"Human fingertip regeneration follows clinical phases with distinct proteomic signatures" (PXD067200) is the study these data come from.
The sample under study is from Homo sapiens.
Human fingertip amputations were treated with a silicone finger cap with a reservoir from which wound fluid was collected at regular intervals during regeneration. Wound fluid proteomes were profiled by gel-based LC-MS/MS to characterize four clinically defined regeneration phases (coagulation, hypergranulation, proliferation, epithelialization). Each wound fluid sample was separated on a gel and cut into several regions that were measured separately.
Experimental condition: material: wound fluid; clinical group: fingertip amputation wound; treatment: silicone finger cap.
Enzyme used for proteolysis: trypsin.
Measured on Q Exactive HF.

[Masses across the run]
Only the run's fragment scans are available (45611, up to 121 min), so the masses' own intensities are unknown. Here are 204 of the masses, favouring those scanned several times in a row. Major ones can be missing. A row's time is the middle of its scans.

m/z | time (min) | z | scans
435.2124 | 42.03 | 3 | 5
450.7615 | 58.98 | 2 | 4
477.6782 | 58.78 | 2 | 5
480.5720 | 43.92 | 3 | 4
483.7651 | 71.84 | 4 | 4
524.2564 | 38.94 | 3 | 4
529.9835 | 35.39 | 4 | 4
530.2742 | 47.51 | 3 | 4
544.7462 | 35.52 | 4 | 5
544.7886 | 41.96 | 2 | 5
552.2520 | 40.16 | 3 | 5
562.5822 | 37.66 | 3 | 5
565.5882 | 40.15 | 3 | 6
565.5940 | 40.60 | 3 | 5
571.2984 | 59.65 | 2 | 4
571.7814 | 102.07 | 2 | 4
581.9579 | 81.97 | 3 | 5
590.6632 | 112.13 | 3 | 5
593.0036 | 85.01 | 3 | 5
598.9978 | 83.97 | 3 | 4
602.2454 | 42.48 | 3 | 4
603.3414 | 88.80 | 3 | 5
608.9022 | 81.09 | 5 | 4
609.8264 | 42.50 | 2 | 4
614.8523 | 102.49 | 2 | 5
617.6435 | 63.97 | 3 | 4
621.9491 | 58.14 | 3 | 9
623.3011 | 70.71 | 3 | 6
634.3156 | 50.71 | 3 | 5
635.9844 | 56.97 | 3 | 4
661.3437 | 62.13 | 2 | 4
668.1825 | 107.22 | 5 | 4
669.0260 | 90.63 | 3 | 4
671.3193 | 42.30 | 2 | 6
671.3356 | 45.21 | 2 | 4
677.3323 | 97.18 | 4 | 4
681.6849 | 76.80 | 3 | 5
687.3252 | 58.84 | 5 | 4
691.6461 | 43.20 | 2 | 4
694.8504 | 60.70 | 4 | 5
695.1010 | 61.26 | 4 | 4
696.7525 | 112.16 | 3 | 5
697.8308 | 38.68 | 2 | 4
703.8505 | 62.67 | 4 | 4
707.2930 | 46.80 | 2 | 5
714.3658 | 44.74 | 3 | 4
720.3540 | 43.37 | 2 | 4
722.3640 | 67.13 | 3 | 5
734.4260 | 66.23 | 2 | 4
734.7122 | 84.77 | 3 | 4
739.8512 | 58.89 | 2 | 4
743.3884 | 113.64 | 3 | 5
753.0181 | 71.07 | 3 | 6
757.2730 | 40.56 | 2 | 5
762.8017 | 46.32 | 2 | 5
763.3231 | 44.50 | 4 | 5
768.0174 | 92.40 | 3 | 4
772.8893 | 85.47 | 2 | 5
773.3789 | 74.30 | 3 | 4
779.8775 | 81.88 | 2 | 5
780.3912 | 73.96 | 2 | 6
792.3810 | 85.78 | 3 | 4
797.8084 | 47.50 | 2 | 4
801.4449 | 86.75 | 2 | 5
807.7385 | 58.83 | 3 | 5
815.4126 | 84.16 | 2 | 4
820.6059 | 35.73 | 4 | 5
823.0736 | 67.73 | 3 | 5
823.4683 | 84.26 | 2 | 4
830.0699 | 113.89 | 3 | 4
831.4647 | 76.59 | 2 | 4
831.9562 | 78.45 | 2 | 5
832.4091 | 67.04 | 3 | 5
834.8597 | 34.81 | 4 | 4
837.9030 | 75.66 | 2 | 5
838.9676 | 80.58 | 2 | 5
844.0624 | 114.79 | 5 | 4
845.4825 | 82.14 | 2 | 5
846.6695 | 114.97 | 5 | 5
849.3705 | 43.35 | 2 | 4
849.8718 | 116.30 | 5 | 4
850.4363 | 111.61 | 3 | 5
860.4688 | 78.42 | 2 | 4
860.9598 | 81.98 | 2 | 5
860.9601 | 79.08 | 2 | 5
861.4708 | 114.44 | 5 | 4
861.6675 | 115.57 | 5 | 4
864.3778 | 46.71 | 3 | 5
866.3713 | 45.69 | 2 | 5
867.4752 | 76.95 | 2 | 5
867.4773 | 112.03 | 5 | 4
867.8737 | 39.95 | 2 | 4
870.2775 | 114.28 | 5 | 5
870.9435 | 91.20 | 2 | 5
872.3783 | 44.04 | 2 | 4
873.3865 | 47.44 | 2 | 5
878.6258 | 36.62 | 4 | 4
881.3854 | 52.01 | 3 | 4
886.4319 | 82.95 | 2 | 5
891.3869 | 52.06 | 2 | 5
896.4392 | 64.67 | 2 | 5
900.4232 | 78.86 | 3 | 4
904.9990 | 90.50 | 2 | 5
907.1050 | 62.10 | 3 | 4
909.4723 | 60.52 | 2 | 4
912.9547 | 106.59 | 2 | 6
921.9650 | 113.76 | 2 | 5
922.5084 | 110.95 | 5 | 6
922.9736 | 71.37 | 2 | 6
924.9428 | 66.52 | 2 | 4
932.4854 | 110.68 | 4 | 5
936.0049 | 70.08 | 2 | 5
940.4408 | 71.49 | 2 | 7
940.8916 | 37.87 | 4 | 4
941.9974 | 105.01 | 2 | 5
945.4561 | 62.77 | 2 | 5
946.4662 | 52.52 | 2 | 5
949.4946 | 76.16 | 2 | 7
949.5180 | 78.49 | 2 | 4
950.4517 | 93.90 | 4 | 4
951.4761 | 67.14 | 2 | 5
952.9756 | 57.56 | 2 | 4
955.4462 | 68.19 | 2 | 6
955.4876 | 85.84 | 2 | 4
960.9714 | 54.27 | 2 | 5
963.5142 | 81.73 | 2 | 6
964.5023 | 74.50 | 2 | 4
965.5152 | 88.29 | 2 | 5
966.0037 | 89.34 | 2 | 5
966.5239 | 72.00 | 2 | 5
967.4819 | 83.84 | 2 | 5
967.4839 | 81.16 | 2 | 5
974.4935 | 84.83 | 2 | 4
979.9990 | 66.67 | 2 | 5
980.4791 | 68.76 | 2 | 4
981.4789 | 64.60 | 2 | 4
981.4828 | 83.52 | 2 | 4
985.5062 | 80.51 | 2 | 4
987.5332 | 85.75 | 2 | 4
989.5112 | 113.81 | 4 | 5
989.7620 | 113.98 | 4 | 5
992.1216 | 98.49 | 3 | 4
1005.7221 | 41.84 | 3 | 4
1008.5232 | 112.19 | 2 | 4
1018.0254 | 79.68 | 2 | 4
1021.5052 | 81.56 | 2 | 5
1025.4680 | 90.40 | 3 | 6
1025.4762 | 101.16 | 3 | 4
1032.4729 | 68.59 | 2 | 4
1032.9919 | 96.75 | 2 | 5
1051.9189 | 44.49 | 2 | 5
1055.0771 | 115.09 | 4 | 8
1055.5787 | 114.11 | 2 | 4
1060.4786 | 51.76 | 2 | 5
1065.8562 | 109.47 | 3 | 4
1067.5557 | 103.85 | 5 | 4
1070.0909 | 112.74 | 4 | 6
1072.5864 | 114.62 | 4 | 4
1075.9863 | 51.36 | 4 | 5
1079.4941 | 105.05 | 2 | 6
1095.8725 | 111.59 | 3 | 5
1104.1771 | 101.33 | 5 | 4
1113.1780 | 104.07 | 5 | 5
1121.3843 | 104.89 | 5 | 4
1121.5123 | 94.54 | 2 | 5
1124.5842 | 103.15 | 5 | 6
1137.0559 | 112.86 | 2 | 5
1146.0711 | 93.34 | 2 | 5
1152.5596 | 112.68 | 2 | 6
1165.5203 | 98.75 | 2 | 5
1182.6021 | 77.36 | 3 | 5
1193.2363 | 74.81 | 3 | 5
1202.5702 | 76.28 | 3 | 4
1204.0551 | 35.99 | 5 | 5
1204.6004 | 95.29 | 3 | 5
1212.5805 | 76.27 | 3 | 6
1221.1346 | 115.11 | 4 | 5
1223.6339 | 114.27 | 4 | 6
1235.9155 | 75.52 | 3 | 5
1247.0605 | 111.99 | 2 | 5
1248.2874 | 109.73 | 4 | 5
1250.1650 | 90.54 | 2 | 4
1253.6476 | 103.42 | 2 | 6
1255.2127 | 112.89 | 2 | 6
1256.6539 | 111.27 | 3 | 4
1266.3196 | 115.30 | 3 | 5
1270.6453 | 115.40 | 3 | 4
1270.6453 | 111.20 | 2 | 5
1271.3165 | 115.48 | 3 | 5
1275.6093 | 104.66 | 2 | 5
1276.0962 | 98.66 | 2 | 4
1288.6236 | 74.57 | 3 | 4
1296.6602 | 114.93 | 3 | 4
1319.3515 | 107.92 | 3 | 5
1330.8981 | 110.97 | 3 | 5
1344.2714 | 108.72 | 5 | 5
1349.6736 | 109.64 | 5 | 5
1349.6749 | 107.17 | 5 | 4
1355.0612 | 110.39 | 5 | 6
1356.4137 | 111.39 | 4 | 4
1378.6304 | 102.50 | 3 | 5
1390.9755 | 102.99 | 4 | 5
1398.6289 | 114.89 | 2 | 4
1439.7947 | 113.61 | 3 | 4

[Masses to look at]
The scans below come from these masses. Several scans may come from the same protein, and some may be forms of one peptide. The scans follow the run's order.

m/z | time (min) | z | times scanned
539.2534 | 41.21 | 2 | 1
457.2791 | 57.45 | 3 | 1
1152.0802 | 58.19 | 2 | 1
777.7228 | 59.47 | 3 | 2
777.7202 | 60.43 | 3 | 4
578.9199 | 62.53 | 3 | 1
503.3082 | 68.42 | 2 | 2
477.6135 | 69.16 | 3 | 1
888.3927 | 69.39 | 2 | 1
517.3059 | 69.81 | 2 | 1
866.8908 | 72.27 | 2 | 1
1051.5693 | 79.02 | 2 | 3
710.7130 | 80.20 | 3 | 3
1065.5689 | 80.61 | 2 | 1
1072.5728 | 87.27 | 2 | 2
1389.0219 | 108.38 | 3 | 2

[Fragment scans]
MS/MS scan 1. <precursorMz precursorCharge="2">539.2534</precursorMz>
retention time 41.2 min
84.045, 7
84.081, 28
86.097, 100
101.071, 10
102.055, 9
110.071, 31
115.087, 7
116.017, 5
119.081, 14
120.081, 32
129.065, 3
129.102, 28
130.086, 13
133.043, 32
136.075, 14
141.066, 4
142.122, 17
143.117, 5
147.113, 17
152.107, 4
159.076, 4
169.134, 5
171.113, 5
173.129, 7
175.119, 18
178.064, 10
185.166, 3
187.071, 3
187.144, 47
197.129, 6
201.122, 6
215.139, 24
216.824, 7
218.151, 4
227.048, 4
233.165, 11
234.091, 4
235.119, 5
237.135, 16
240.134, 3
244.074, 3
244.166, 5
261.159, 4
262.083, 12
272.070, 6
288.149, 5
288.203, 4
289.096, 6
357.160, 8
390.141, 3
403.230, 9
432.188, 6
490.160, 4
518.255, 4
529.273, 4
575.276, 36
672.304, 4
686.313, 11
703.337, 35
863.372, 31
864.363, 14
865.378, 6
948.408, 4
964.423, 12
Marked peaks:
y1 +R: 175.119
y2 +L: 288.203
y3 +S[Formyl]: 403.230
y4 +D: 518.255
y5 +G: 575.276
y6 +Q: 703.337
y7 +C[Carbamidomethyl]: 863.372
y7^2: 432.188
y8 +T: 964.423
b2 +IT: 215.139
y6-NH3: 686.313
b2-H2O: 197.129
b3-H2O: 357.160
a2: 187.144
internal C[Carbamidomethyl]Q: 289.096
imm Q-NH3: 84.045
imm L/I: 86.097
imm Q: 101.071
imm C(cam): 133.043
Interpretation: ITC[Carbamidomethyl]QGDS[Formyl]LR
Confidence: 90%
Close rivals: none close
Protein: Immunoglobulin lambda variable 3-19 (IGLV3-19, P01714)

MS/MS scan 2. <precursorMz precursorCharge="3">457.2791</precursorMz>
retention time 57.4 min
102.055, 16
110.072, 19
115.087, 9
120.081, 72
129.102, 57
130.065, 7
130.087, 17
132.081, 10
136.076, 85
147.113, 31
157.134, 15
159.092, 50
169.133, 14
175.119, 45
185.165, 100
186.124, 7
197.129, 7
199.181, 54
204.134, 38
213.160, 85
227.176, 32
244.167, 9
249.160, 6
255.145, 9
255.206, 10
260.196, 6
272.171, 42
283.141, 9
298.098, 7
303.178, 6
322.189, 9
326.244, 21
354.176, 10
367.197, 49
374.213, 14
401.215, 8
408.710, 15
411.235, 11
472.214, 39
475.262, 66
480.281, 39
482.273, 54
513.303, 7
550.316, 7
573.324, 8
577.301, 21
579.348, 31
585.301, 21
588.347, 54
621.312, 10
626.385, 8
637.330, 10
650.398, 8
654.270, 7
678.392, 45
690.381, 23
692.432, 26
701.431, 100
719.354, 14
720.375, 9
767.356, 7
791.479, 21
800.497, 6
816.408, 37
Marked peaks:
y1 +K: 147.113
y2 +G: 204.134
y3 +Y: 367.197
y4 +I: 480.281
y5 +V: 579.348
y6 +L: 692.432
b4: 411.235
b5 +A: 482.273
b7 +PV: 678.392
b8 +L: 791.479
y1-H2O: 129.102
y1-NH3: 130.087
y2-H2O: 186.124
a7: 650.398
internal PGQ: 283.141
internal LVI: 326.244
internal PGQA: 354.176
imm Y: 136.076
Interpretation: KPGQAPVLVIYGK
Confidence: 99%
Close rivals: none close
Protein: Immunoglobulin lambda variable 3-19 (IGLV3-19, P01714)

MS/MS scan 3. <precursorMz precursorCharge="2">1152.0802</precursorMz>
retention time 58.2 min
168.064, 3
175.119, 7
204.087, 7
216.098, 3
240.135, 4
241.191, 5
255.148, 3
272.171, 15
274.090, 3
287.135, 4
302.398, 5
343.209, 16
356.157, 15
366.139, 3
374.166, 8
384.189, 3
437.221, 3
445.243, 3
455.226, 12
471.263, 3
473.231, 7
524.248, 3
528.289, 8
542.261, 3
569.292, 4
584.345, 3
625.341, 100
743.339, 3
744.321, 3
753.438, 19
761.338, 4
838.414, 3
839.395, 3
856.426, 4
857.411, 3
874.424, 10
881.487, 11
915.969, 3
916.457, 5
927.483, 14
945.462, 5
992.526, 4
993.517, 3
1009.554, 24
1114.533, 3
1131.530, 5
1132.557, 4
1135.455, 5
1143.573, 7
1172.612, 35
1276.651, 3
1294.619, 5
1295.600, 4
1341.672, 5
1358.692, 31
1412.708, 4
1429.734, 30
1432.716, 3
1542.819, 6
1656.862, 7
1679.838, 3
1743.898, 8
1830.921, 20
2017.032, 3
Marked peaks:
y1 +R: 175.119
y2 +P: 272.171
y3 +A: 343.209
y4 +Q: 471.263
y5 +G: 528.289
y6 +P: 625.341
y7 +K: 753.438
y8 +Q: 881.487
y9 +Q: 1009.554
y10 +Y: 1172.612
y11 +W: 1358.692
y12 +A: 1429.734
y13 +L: 1542.819
y14 +N: 1656.862
y15 +S: 1743.898
y16 +S: 1830.921
y16^2: 915.969
y18 +SV: 2017.032
b3 +ASQ: 287.135
b4 +S: 374.166
b5 +V: 473.231
b8 +SSN: 761.338
b9 +L: 874.424
b10 +A: 945.462
b11 +W: 1131.530
b12 +Y: 1294.619
y2-NH3: 255.148
y9-NH3: 992.526
y11-NH3: 1341.672
y12-NH3: 1412.708
b4-H2O: 356.157
b5-H2O: 455.226
b6-H2O: 542.261
b8-H2O: 743.339
b8-NH3: 744.321
b9-H2O: 856.426
b9-NH3: 857.411
a5: 445.243
precursor-NH3^2: 1143.573
internal SQ: 216.098
Interpretation: ASQSVSSNLAWYQQKPGQAPR
Confidence: 99%
Close rivals: none close
Protein: Immunoglobulin kappa variable 3D-15 (IGKV3D-15, A0A087WSY6) (or a close relative)

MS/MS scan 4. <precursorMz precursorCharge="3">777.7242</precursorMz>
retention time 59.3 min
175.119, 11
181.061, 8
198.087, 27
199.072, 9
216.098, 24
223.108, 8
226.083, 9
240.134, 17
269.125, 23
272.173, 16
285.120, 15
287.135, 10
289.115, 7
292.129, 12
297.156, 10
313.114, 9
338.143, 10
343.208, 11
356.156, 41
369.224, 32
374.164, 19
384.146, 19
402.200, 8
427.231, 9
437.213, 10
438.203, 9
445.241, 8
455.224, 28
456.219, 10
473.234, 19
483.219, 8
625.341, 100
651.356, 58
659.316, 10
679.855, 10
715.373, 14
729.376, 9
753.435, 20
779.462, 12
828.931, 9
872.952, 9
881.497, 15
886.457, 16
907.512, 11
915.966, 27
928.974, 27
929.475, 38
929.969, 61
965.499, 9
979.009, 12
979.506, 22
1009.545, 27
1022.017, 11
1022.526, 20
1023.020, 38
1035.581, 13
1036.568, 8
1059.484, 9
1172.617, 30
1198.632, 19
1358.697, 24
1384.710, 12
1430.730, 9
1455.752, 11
Relative to scan 3, the neutral mass is about 28.00 Da heavier. Shared peaks include scan 3's y2, y3, y6, y7, y8, y9, y10 and y11. Moved by the same mass, divided by the ion's charge: that scan's y16^2 to 929.969.
Marked peaks:
y1 +R: 175.119
y2 +P: 272.173
y3 +A: 343.208
y6 +PGQ: 625.341
y7 +K: 753.435
y8 +Q: 881.497
y9 +Q: 1009.545
y10 +Y: 1172.617
y11 +W: 1358.697
y11^2: 679.855
y12^2 +A: 715.373
y14^2 +NL: 828.931
y15^2 +S[Formyl]: 886.457
y16^2 +S: 929.969
y17^2 +V: 979.506
y18^2 +S: 1023.020
b3 +ASQ: 287.135
b4 +S: 374.164
b5 +V: 473.234
b3-H2O: 269.125
b4-H2O: 356.156
b5-H2O: 455.224
a5: 445.241
internal SQ-H2O: 198.087
internal SQ: 216.098
internal YQ: 292.129
internal QAP: 297.156
internal SQSV: 402.200
Interpretation: ASQSVSS[Formyl]NLAWYQQKPGQAPR
Confidence: 80%
Close rivals: ASQSVS[Formyl]SNLAWYQQKPGQAPR - 10%
Protein: Immunoglobulin kappa variable 3D-15 (IGKV3D-15, A0A087WSY6) (or a close relative)

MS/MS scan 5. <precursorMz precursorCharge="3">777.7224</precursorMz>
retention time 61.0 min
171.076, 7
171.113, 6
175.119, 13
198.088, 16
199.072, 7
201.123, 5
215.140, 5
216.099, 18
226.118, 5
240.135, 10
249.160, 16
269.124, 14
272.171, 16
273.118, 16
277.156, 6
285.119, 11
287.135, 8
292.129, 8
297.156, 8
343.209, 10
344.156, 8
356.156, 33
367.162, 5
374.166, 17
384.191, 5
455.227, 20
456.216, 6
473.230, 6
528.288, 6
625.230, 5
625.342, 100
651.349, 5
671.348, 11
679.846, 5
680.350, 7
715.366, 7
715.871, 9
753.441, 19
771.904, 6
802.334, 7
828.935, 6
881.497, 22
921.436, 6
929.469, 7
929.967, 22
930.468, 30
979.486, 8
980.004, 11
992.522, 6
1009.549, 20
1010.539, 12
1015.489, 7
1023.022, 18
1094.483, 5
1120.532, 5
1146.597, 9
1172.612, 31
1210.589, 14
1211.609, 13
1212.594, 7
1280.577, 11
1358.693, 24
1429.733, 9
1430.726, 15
Marked peaks:
y1 +R: 175.119
y2 +P: 272.171
y3 +A: 343.209
y5 +GQ: 528.288
y6 +P: 625.342
y7 +K: 753.441
y8 +Q: 881.497
y9 +Q: 1009.549
y10 +Y: 1172.612
y11 +W: 1358.693
y11^2: 679.846
y12 +A: 1429.733
y12^2: 715.366
y13^2 +L: 771.904
y14^2 +N: 828.935
y16^2 +S[Formyl]S: 929.967
y17^2 +V: 979.486
y18^2 +S: 1023.022
b3 +ASQ: 287.135
b4 +S: 374.166
b5 +V: 473.230
y9-NH3: 992.522
y11-NH3^2: 671.348
y16-NH3^2: 921.436
b3-H2O: 269.124
b4-H2O: 356.156
b5-H2O: 455.227
b5-NH3: 456.216
internal SQ-H2O: 198.088
internal SQ: 216.099
internal YQ: 292.129
internal QAP: 297.156
y11^2+i: 680.350
y12^2+i: 715.871
y16^2+i: 930.468
y12+i: 1430.726
Interpretation: ASQSVS[Formyl]SNLAWYQQKPGQAPR
Confidence: 45%
Close rivals: ASQSVSS[Formyl]NLAWYQQKPGQAPR - 45%
Protein: Immunoglobulin kappa variable 3D-15 (IGKV3D-15, A0A087WSY6) (or a close relative)

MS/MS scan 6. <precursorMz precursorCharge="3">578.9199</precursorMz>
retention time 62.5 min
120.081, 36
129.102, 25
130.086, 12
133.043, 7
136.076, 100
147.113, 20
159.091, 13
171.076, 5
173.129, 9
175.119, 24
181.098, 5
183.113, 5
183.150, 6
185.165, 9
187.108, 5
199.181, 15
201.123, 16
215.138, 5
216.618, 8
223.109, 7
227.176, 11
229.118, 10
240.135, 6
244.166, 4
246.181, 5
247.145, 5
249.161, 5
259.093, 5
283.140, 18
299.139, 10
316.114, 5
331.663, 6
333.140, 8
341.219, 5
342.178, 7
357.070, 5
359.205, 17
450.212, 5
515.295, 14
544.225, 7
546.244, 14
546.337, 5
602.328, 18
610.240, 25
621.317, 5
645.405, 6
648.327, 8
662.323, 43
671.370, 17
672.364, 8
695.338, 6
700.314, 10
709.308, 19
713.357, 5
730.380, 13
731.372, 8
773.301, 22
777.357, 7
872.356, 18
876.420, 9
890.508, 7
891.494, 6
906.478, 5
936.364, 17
Marked peaks:
y1 +R: 175.119
y3 +M[Oxidation]Q: 450.212
y4 +C[Carbamidomethyl]: 610.240
y5 +Y: 773.301
y6 +Y: 936.364
b2 +VE: 229.118
b5 +AED: 544.225
b7 +VG: 700.314
y4-CH4SO: 546.244
y11-H2O^2: 709.308
a2: 201.123
internal AED: 316.114
imm C(cam): 133.043
imm Y: 136.076
Interpretation: VEAEDVGVYYC[Carbamidomethyl]M[Oxidation]QR
Confidence: 99%
Close rivals: none close
Protein: Immunoglobulin kappa variable 2-40 (IGKV2-40, A0A087WW87)

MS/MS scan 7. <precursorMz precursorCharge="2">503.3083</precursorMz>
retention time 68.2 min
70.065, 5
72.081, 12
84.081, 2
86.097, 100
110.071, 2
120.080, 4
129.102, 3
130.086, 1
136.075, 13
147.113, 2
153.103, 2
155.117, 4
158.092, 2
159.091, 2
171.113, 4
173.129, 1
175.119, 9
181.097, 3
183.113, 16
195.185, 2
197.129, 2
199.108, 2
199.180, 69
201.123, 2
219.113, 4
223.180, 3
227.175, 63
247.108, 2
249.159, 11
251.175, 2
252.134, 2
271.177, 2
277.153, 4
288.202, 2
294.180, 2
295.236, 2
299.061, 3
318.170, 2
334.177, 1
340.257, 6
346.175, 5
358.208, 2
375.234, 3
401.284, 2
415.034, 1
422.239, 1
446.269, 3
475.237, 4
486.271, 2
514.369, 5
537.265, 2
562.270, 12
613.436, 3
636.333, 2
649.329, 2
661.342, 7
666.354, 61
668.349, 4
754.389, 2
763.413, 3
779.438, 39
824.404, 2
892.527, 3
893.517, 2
Marked peaks:
y1 +R: 175.119
y2 +I: 288.202
y3 +S: 375.234
y4 +A: 446.269
y6 +YG: 666.354
y7 +I: 779.438
y8 +L: 892.527
b2 +LL: 227.175
b3 +I: 340.257
y1-NH3: 158.092
y2-NH3: 271.177
y3-NH3: 358.208
y6-NH3: 649.329
a2: 199.180
internal SI-CO: 173.129
internal SI-H2O: 183.113
internal SI: 201.123
internal IY-CO: 249.159
internal IY: 277.153
internal IYG: 334.177
imm L/I: 86.097
imm Y: 136.075
Interpretation: LLIYGASIR
Confidence: 99%
Close rivals: none close
Protein: Immunoglobulin kappa variable 3D-15 (IGKV3D-15, A0A087WSY6)

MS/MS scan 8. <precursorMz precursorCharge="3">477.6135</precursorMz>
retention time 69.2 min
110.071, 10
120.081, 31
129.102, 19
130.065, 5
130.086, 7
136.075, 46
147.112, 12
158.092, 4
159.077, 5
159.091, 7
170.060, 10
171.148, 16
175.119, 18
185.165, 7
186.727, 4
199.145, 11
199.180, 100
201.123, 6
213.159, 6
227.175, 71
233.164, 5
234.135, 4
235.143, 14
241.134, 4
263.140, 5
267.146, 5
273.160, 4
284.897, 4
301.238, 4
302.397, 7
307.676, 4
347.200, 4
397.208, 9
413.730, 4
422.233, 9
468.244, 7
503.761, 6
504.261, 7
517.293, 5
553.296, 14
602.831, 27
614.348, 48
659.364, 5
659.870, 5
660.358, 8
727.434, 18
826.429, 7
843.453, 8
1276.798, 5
Marked peaks:
y1 +R: 175.119
y3 +AT: 347.200
y8^2: 503.761
y9^2 +V: 553.296
y10^2 +V: 602.831
b2 +LL: 227.175
y1-NH3: 158.092
a2: 199.180
y8^2+i: 504.261
Interpretation: LLVVLLC[Carbamidomethyl]C[Carbamidomethyl]LATR
Confidence: 98%
Close rivals: none close
Protein: Protein mab-21-like 4 (MAB21L4, Q08AI8)

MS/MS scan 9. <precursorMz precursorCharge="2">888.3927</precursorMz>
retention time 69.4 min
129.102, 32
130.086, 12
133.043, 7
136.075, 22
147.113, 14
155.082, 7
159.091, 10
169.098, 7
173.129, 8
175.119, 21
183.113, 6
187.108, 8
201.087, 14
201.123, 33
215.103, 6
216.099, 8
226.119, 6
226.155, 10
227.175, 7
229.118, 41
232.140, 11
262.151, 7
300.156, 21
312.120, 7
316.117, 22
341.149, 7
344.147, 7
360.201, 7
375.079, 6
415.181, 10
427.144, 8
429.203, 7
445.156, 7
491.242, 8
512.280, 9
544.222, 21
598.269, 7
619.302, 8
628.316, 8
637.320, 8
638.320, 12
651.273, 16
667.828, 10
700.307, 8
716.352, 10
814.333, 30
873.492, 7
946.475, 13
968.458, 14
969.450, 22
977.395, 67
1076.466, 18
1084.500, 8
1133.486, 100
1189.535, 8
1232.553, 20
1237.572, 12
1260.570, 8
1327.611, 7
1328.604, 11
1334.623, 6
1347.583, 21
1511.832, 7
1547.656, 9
Against scan 6, the neutral mass is about 41.03 Da heavier. The peaks in common include scan 6's b2, b5, b7 and y1. Shifted by that mass: that scan's y3 to 491.242, y4 to 651.273, y5 to 814.333, y6 to 977.395.
Marked peaks:
y1 +R: 175.119
y3 +M[Carbamidomethyl]Q: 491.242
y4 +C[Carbamidomethyl]: 651.273
y5 +Y: 814.333
y6 +Y: 977.395
y7 +V: 1076.466
y8 +G: 1133.486
y9 +V: 1232.553
y10 +D: 1347.583
y12 +AE: 1547.656
b2 +VE: 229.118
b3 +A: 300.156
b4 +E: 429.203
b5 +D: 544.222
b7 +VG: 700.307
a2: 201.123
internal DV-CO: 187.108
internal EA: 201.087
internal DV: 215.103
internal EDV: 344.147
internal AEDV: 415.181
internal EAED: 445.156
imm C(cam): 133.043
imm Y: 136.075
Interpretation: VEAEDVGVYYC[Carbamidomethyl]M[Carbamidomethyl]QR
Confidence: 60%
Close rivals: none close
Protein: Immunoglobulin kappa variable 2-40 (IGKV2-40, A0A087WW87), if the peptide is right

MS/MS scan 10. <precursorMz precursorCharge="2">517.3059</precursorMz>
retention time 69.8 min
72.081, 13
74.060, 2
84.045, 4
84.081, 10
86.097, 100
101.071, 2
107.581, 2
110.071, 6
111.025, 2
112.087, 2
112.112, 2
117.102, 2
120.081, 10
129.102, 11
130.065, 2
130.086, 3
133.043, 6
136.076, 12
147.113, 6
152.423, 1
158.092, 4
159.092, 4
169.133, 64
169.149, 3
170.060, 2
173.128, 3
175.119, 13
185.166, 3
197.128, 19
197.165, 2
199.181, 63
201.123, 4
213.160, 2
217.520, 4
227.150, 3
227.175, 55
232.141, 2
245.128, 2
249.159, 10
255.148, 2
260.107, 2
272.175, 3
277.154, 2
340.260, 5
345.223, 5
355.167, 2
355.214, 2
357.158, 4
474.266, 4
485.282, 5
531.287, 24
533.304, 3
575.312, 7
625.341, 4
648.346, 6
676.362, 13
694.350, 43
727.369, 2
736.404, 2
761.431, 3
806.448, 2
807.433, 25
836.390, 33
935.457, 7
Against scan 7, this peptide measures about 28.00 Da heavier. The peaks in common include scan 7's b2, b3 and y1. Shifted by that mass: scan 7's y4 to 474.266, y6 to 694.350, y7 to 807.433.
Marked peaks:
y1 +R: 175.119
y4 +AS[Formyl]I: 474.266
y5 +G: 531.287
y6 +Y: 694.350
y7 +I: 807.433
b2 +LL: 227.175
b3 +I: 340.260
y1-NH3: 158.092
a2: 199.181
internal IY-CO: 249.159
internal IY: 277.154
imm L/I: 86.097
imm R-NH3: 112.087
imm Y: 136.076
Interpretation: LLIYGAS[Formyl]IR
Confidence: 85%
Close rivals: none close
Protein: Immunoglobulin kappa variable 3D-15 (IGKV3D-15, A0A087WSY6)

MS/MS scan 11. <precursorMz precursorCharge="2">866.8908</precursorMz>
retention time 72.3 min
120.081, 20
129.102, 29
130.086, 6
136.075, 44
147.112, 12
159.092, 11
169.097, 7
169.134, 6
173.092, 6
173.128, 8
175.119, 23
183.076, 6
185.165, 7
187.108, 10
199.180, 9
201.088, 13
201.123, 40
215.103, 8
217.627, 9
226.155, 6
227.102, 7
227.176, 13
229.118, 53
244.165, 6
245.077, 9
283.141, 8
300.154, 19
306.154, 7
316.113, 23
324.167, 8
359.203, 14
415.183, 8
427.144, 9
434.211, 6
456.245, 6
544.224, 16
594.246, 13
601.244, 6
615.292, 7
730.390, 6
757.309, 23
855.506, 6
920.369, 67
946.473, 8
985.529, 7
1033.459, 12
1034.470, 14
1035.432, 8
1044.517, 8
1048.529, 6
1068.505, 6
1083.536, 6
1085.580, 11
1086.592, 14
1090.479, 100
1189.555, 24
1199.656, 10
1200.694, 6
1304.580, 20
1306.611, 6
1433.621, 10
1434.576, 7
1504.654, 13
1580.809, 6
Compared with scan 6, the neutral mass is about 1.97 Da lighter. Shared peaks include scan 6's b2, b5 and y1.
Marked peaks:
y1 +R: 175.119
y7: 1033.459
y8 +G: 1090.479
y9 +V: 1189.555
y10 +D: 1304.580
y11 +E: 1433.621
y12 +A: 1504.654
b2 +VE: 229.118
b3 +A: 300.154
b5 +ED: 544.224
a2: 201.123
internal EA-CO: 173.092
internal EA-H2O: 183.076
internal DV-CO: 187.108
internal EA: 201.088
internal DV: 215.103
internal ED: 245.077
internal AED: 316.113
internal AEDV: 415.183
imm Y: 136.075
y7+i: 1034.470
Interpretation: VEAEDVGVYYC[Propionamide]MQR
Confidence: 70%
Close rivals: none close
Protein: Immunoglobulin kappa variable 2-40 (IGKV2-40, A0A087WW87), if the peptide is right

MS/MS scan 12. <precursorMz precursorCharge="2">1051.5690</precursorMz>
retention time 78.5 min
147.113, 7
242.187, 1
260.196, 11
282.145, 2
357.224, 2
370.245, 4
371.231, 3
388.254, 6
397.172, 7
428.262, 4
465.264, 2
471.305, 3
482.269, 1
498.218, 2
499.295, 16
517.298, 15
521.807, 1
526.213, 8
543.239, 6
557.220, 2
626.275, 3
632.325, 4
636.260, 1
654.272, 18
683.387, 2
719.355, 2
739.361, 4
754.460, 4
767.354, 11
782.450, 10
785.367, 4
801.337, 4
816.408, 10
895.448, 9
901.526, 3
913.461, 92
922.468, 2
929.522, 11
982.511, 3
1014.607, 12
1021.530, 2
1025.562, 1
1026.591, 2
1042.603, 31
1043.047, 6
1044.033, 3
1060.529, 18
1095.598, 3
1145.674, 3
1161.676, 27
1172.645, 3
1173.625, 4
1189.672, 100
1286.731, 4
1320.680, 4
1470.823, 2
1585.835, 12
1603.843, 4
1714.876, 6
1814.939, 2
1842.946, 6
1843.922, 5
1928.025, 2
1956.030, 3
Marked peaks:
y1 +K: 147.113
y2 +L: 260.196
y3 +Q: 388.254
y4 +E: 517.298
y5 +D: 632.325
y6 +S: 719.355
y7 +P: 816.408
y8 +P: 913.461
y9 +F: 1060.529
y11 +FI: 1320.680
y14 +PSV: 1603.843
b3 +RTV: 357.224
b4 +A: 428.262
b5 +A: 499.295
b7 +PS: 683.387
b8 +V: 782.450
b9 +F: 929.522
b9^2: 465.264
b10 +I: 1042.603
b10^2: 521.807
b11 +F: 1189.672
b12 +P: 1286.731
b15 +PSD: 1585.835
b16 +E: 1714.876
b17 +Q: 1842.946
b18 +L: 1956.030
y2-H2O: 242.187
y3-H2O: 370.245
y3-NH3: 371.231
y8-H2O: 895.448
y18-H2O: 1928.025
b5-NH3: 482.269
b11-NH3: 1172.645
a5: 471.305
a8: 754.460
a9: 901.526
a10: 1014.607
a11: 1161.676
a17: 1814.939
precursor-NH3^2: 1043.047
internal PPS: 282.145
internal PPSD: 397.172
internal PPSDE: 526.213
internal PSDEQ: 557.220
internal PPSDEQ: 654.272
Interpretation: RTVAAPSVFIFPPSDEQLK
Confidence: 99%
Close rivals: none close
Protein: Immunoglobulin kappa constant (IGKC, P01834)

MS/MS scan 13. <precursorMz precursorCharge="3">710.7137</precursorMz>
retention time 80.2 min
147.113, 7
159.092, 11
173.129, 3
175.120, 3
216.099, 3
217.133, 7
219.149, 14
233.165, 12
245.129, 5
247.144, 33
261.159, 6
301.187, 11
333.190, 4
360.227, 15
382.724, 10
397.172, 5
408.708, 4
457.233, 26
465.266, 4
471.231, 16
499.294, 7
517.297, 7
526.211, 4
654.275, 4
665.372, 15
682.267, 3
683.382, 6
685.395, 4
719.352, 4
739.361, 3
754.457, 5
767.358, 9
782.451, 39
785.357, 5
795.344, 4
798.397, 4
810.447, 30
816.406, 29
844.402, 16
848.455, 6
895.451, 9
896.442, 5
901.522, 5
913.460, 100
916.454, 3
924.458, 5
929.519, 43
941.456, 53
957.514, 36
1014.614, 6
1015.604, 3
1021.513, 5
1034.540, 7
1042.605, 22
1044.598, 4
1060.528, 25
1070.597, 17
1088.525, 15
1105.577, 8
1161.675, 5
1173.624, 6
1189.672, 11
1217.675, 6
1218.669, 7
Marked peaks: no ion series assigned
Interpretation: no reliable match

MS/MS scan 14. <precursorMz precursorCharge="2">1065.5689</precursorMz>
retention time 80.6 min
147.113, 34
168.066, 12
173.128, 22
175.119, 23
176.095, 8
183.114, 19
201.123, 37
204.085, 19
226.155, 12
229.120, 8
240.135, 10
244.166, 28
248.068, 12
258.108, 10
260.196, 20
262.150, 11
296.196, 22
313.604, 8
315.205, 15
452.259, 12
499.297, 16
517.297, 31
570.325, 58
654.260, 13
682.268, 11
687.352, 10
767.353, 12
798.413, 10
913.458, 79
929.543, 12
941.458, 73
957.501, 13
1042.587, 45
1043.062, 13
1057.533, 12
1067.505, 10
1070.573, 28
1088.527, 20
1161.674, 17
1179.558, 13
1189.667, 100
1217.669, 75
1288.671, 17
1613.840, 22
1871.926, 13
Marked peaks:
y1 +K: 147.113
y2 +L: 260.196
y4 +EQ: 517.297
y8: 941.458
y9 +F: 1088.527
b5: 499.297
b11: 1189.667
b15: 1613.840
b15-H2O^2: 798.413
a11: 1161.674
internal AAP: 240.135
internal PPS[Formyl]DEQ: 682.268
Interpretation: RTVAAPSVFIFPPS[Formyl]DEQLK
Confidence: 35%
Close rivals: none close
Protein: Immunoglobulin kappa constant (IGKC, P01834), if the peptide is right

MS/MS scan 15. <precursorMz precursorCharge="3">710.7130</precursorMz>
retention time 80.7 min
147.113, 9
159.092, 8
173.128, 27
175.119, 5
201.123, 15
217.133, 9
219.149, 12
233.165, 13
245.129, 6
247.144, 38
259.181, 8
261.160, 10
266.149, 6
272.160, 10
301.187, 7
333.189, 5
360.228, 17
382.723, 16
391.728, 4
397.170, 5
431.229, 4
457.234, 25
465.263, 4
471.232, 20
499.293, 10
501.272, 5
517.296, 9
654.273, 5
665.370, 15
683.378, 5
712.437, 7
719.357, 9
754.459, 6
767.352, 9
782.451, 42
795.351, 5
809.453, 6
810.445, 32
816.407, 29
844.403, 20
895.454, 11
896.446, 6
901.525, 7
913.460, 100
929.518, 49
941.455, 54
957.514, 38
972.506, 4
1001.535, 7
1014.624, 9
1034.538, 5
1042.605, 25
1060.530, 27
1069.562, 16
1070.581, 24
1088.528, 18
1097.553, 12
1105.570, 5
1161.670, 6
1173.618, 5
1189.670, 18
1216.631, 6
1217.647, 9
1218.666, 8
Relative to scan 12, the neutral mass is about 27.99 Da heavier. Shared peaks include that scan's b7, b8, b9, b9^2, b10, b11, y1 and y4. Shifted by that mass: scan 12's y7 to 844.403, y8 to 941.455, y9 to 1088.528.
Marked peaks:
y1 +K: 147.113
y4 +EQL: 517.296
y7 +PS[Formyl]D: 844.403
y8 +P: 941.455
y8^2: 471.232
y9 +F: 1088.528
b5: 499.293
b7 +PS: 683.378
b8 +V: 782.451
b8^2: 391.728
b9 +F: 929.518
b9^2: 465.263
b10 +I: 1042.605
b11 +F: 1189.670
b7-H2O: 665.370
b7-H2O^2: 333.189
b8-H2O^2: 382.723
a8: 754.459
a9: 901.525
a11: 1161.670
internal TVA: 272.160
internal VFI: 360.228
internal PSVF: 431.229
Interpretation: RTVAAPSVFIFPPS[Formyl]DEQLK
Confidence: 65%
Close rivals: none close
Protein: Immunoglobulin kappa constant (IGKC, P01834), if the peptide is right

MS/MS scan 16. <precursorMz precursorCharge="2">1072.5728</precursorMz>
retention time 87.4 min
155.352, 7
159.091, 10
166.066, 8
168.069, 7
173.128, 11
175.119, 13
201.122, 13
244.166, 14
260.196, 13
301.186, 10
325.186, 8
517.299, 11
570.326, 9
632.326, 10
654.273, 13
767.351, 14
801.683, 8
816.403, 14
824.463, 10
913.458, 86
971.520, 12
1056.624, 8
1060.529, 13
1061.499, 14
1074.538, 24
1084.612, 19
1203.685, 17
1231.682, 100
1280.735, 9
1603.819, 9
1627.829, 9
Relative to scan 12, this peptide measures about 42.01 Da heavier. Shared peaks include scan 12's y2, y4, y5, y7, y8, y9 and y14. Moved by the same mass: scan 12's b8 to 824.463, b9 to 971.520, b10 to 1084.612, b11 to 1231.682, b15 to 1627.829.
Marked peaks:
y2 +LK: 260.196
y4 +EQ: 517.299
y5 +D: 632.326
y7 +PS: 816.403
y8 +P: 913.458
y9 +F: 1060.529
y14: 1603.819
b8: 824.463
b9 +F: 971.520
b10 +I: 1084.612
b11 +F: 1231.682
b15: 1627.829
a11: 1203.685
internal TV-CO: 173.128
internal TV: 201.122
internal PPSDEQ: 654.273
Interpretation: [Acetyl]-RTVAAPSVFIFPPSDEQLK
Confidence: 99%
Close rivals: none close
Protein: Immunoglobulin kappa constant (IGKC, P01834)

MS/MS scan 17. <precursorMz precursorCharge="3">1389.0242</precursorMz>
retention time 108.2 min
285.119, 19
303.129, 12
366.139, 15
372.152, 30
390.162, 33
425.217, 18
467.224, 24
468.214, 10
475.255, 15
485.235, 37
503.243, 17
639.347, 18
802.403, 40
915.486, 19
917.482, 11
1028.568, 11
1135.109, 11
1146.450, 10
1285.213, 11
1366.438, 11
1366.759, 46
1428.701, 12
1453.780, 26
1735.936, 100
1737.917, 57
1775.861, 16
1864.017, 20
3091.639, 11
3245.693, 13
Marked peaks:
y3 +SYR: 425.217
y5 +TL: 639.347
y6 +Y: 802.403
y7 +I: 915.486
y8 +L: 1028.568
y11 +PQL: 1366.759
y12 +S: 1453.780
y15 +PGQ: 1735.936
y16 +K: 1864.017
b3 +SSQ: 303.129
b4 +S: 390.162
b5 +L: 503.243
b3-H2O: 285.119
b4-H2O: 372.152
b5-H2O: 485.235
internal PGQSP: 467.224
Interpretation: SSQSLLDSDDGNTYLDWYLQKPGQSPQLLIYTLSYR
Confidence: 90%
Close rivals: none close
Protein: Immunoglobulin kappa variable 2-40 (IGKV2-40, A0A087WW87)

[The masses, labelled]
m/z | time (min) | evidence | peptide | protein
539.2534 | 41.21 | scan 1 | ITC[Carbamidomethyl]QGDS[Formyl]LR | IGLV3-19
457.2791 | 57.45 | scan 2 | KPGQAPVLVIYGK | IGLV3-19
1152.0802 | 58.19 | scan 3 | ASQSVSSNLAWYQQKPGQAPR | IGKV3D-15 (or a close relative)
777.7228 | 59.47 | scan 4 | ASQSVSS[Formyl]NLAWYQQKPGQAPR (site uncertain) | IGKV3D-15 (or a close relative)
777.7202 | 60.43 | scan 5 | ASQSVS[Formyl]SNLAWYQQKPGQAPR (site uncertain) | IGKV3D-15 (or a close relative)
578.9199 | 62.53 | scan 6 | VEAEDVGVYYC[Carbamidomethyl]M[Oxidation]QR | IGKV2-40
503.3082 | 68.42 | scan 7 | LLIYGASIR | IGKV3D-15
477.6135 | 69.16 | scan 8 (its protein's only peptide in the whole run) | LLVVLLC[Carbamidomethyl]C[Carbamidomethyl]LATR | MAB21L4 (rests on one peptide)
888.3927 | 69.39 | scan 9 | VEAEDVGVYYC[Carbamidomethyl]M[Carbamidomethyl]QR (uncertain) | IGKV2-40, if the peptide is right
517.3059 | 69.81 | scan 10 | LLIYGAS[Formyl]IR | IGKV3D-15
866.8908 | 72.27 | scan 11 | VEAEDVGVYYC[Propionamide]MQR (uncertain) | IGKV2-40, if the peptide is right
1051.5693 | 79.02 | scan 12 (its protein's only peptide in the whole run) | RTVAAPSVFIFPPSDEQLK | IGKC (rests on one peptide)
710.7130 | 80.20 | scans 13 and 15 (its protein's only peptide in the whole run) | RTVAAPSVFIFPPS[Formyl]DEQLK (uncertain) | IGKC, if the peptide is right (rests on one peptide)
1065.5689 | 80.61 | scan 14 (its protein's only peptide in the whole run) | RTVAAPSVFIFPPS[Formyl]DEQLK (only a guess) | IGKC, if the peptide is right (rests on one peptide)
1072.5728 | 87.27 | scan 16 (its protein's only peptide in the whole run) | [Acetyl]-RTVAAPSVFIFPPSDEQLK | IGKC (rests on one peptide)
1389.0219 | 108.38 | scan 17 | SSQSLLDSDDGNTYLDWYLQKPGQSPQLLIYTLSYR | IGKV2-40

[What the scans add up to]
- Scans 1 and 2: 2 peptides of Immunoglobulin lambda variable 3-19 (IGLV3-19, P01714). These scans cover residues 39-47 and 57-69 of its 112 residues.
- Scans 3, 4, 5, 7 and 10: 2 peptides of Immunoglobulin kappa variable 3D-15 (IGKV3D-15, A0A087WSY6). These scans cover residues 45-74 of its 115 residues. 1 of the peptides could also come from a close relative.
- Scans 6 and 17: 2 peptides of Immunoglobulin kappa variable 2-40 (IGKV2-40, A0A087WW87). These scans cover residues 45-80 and 104-117 of its 121 residues. Scans 9 and 11 may belong here too.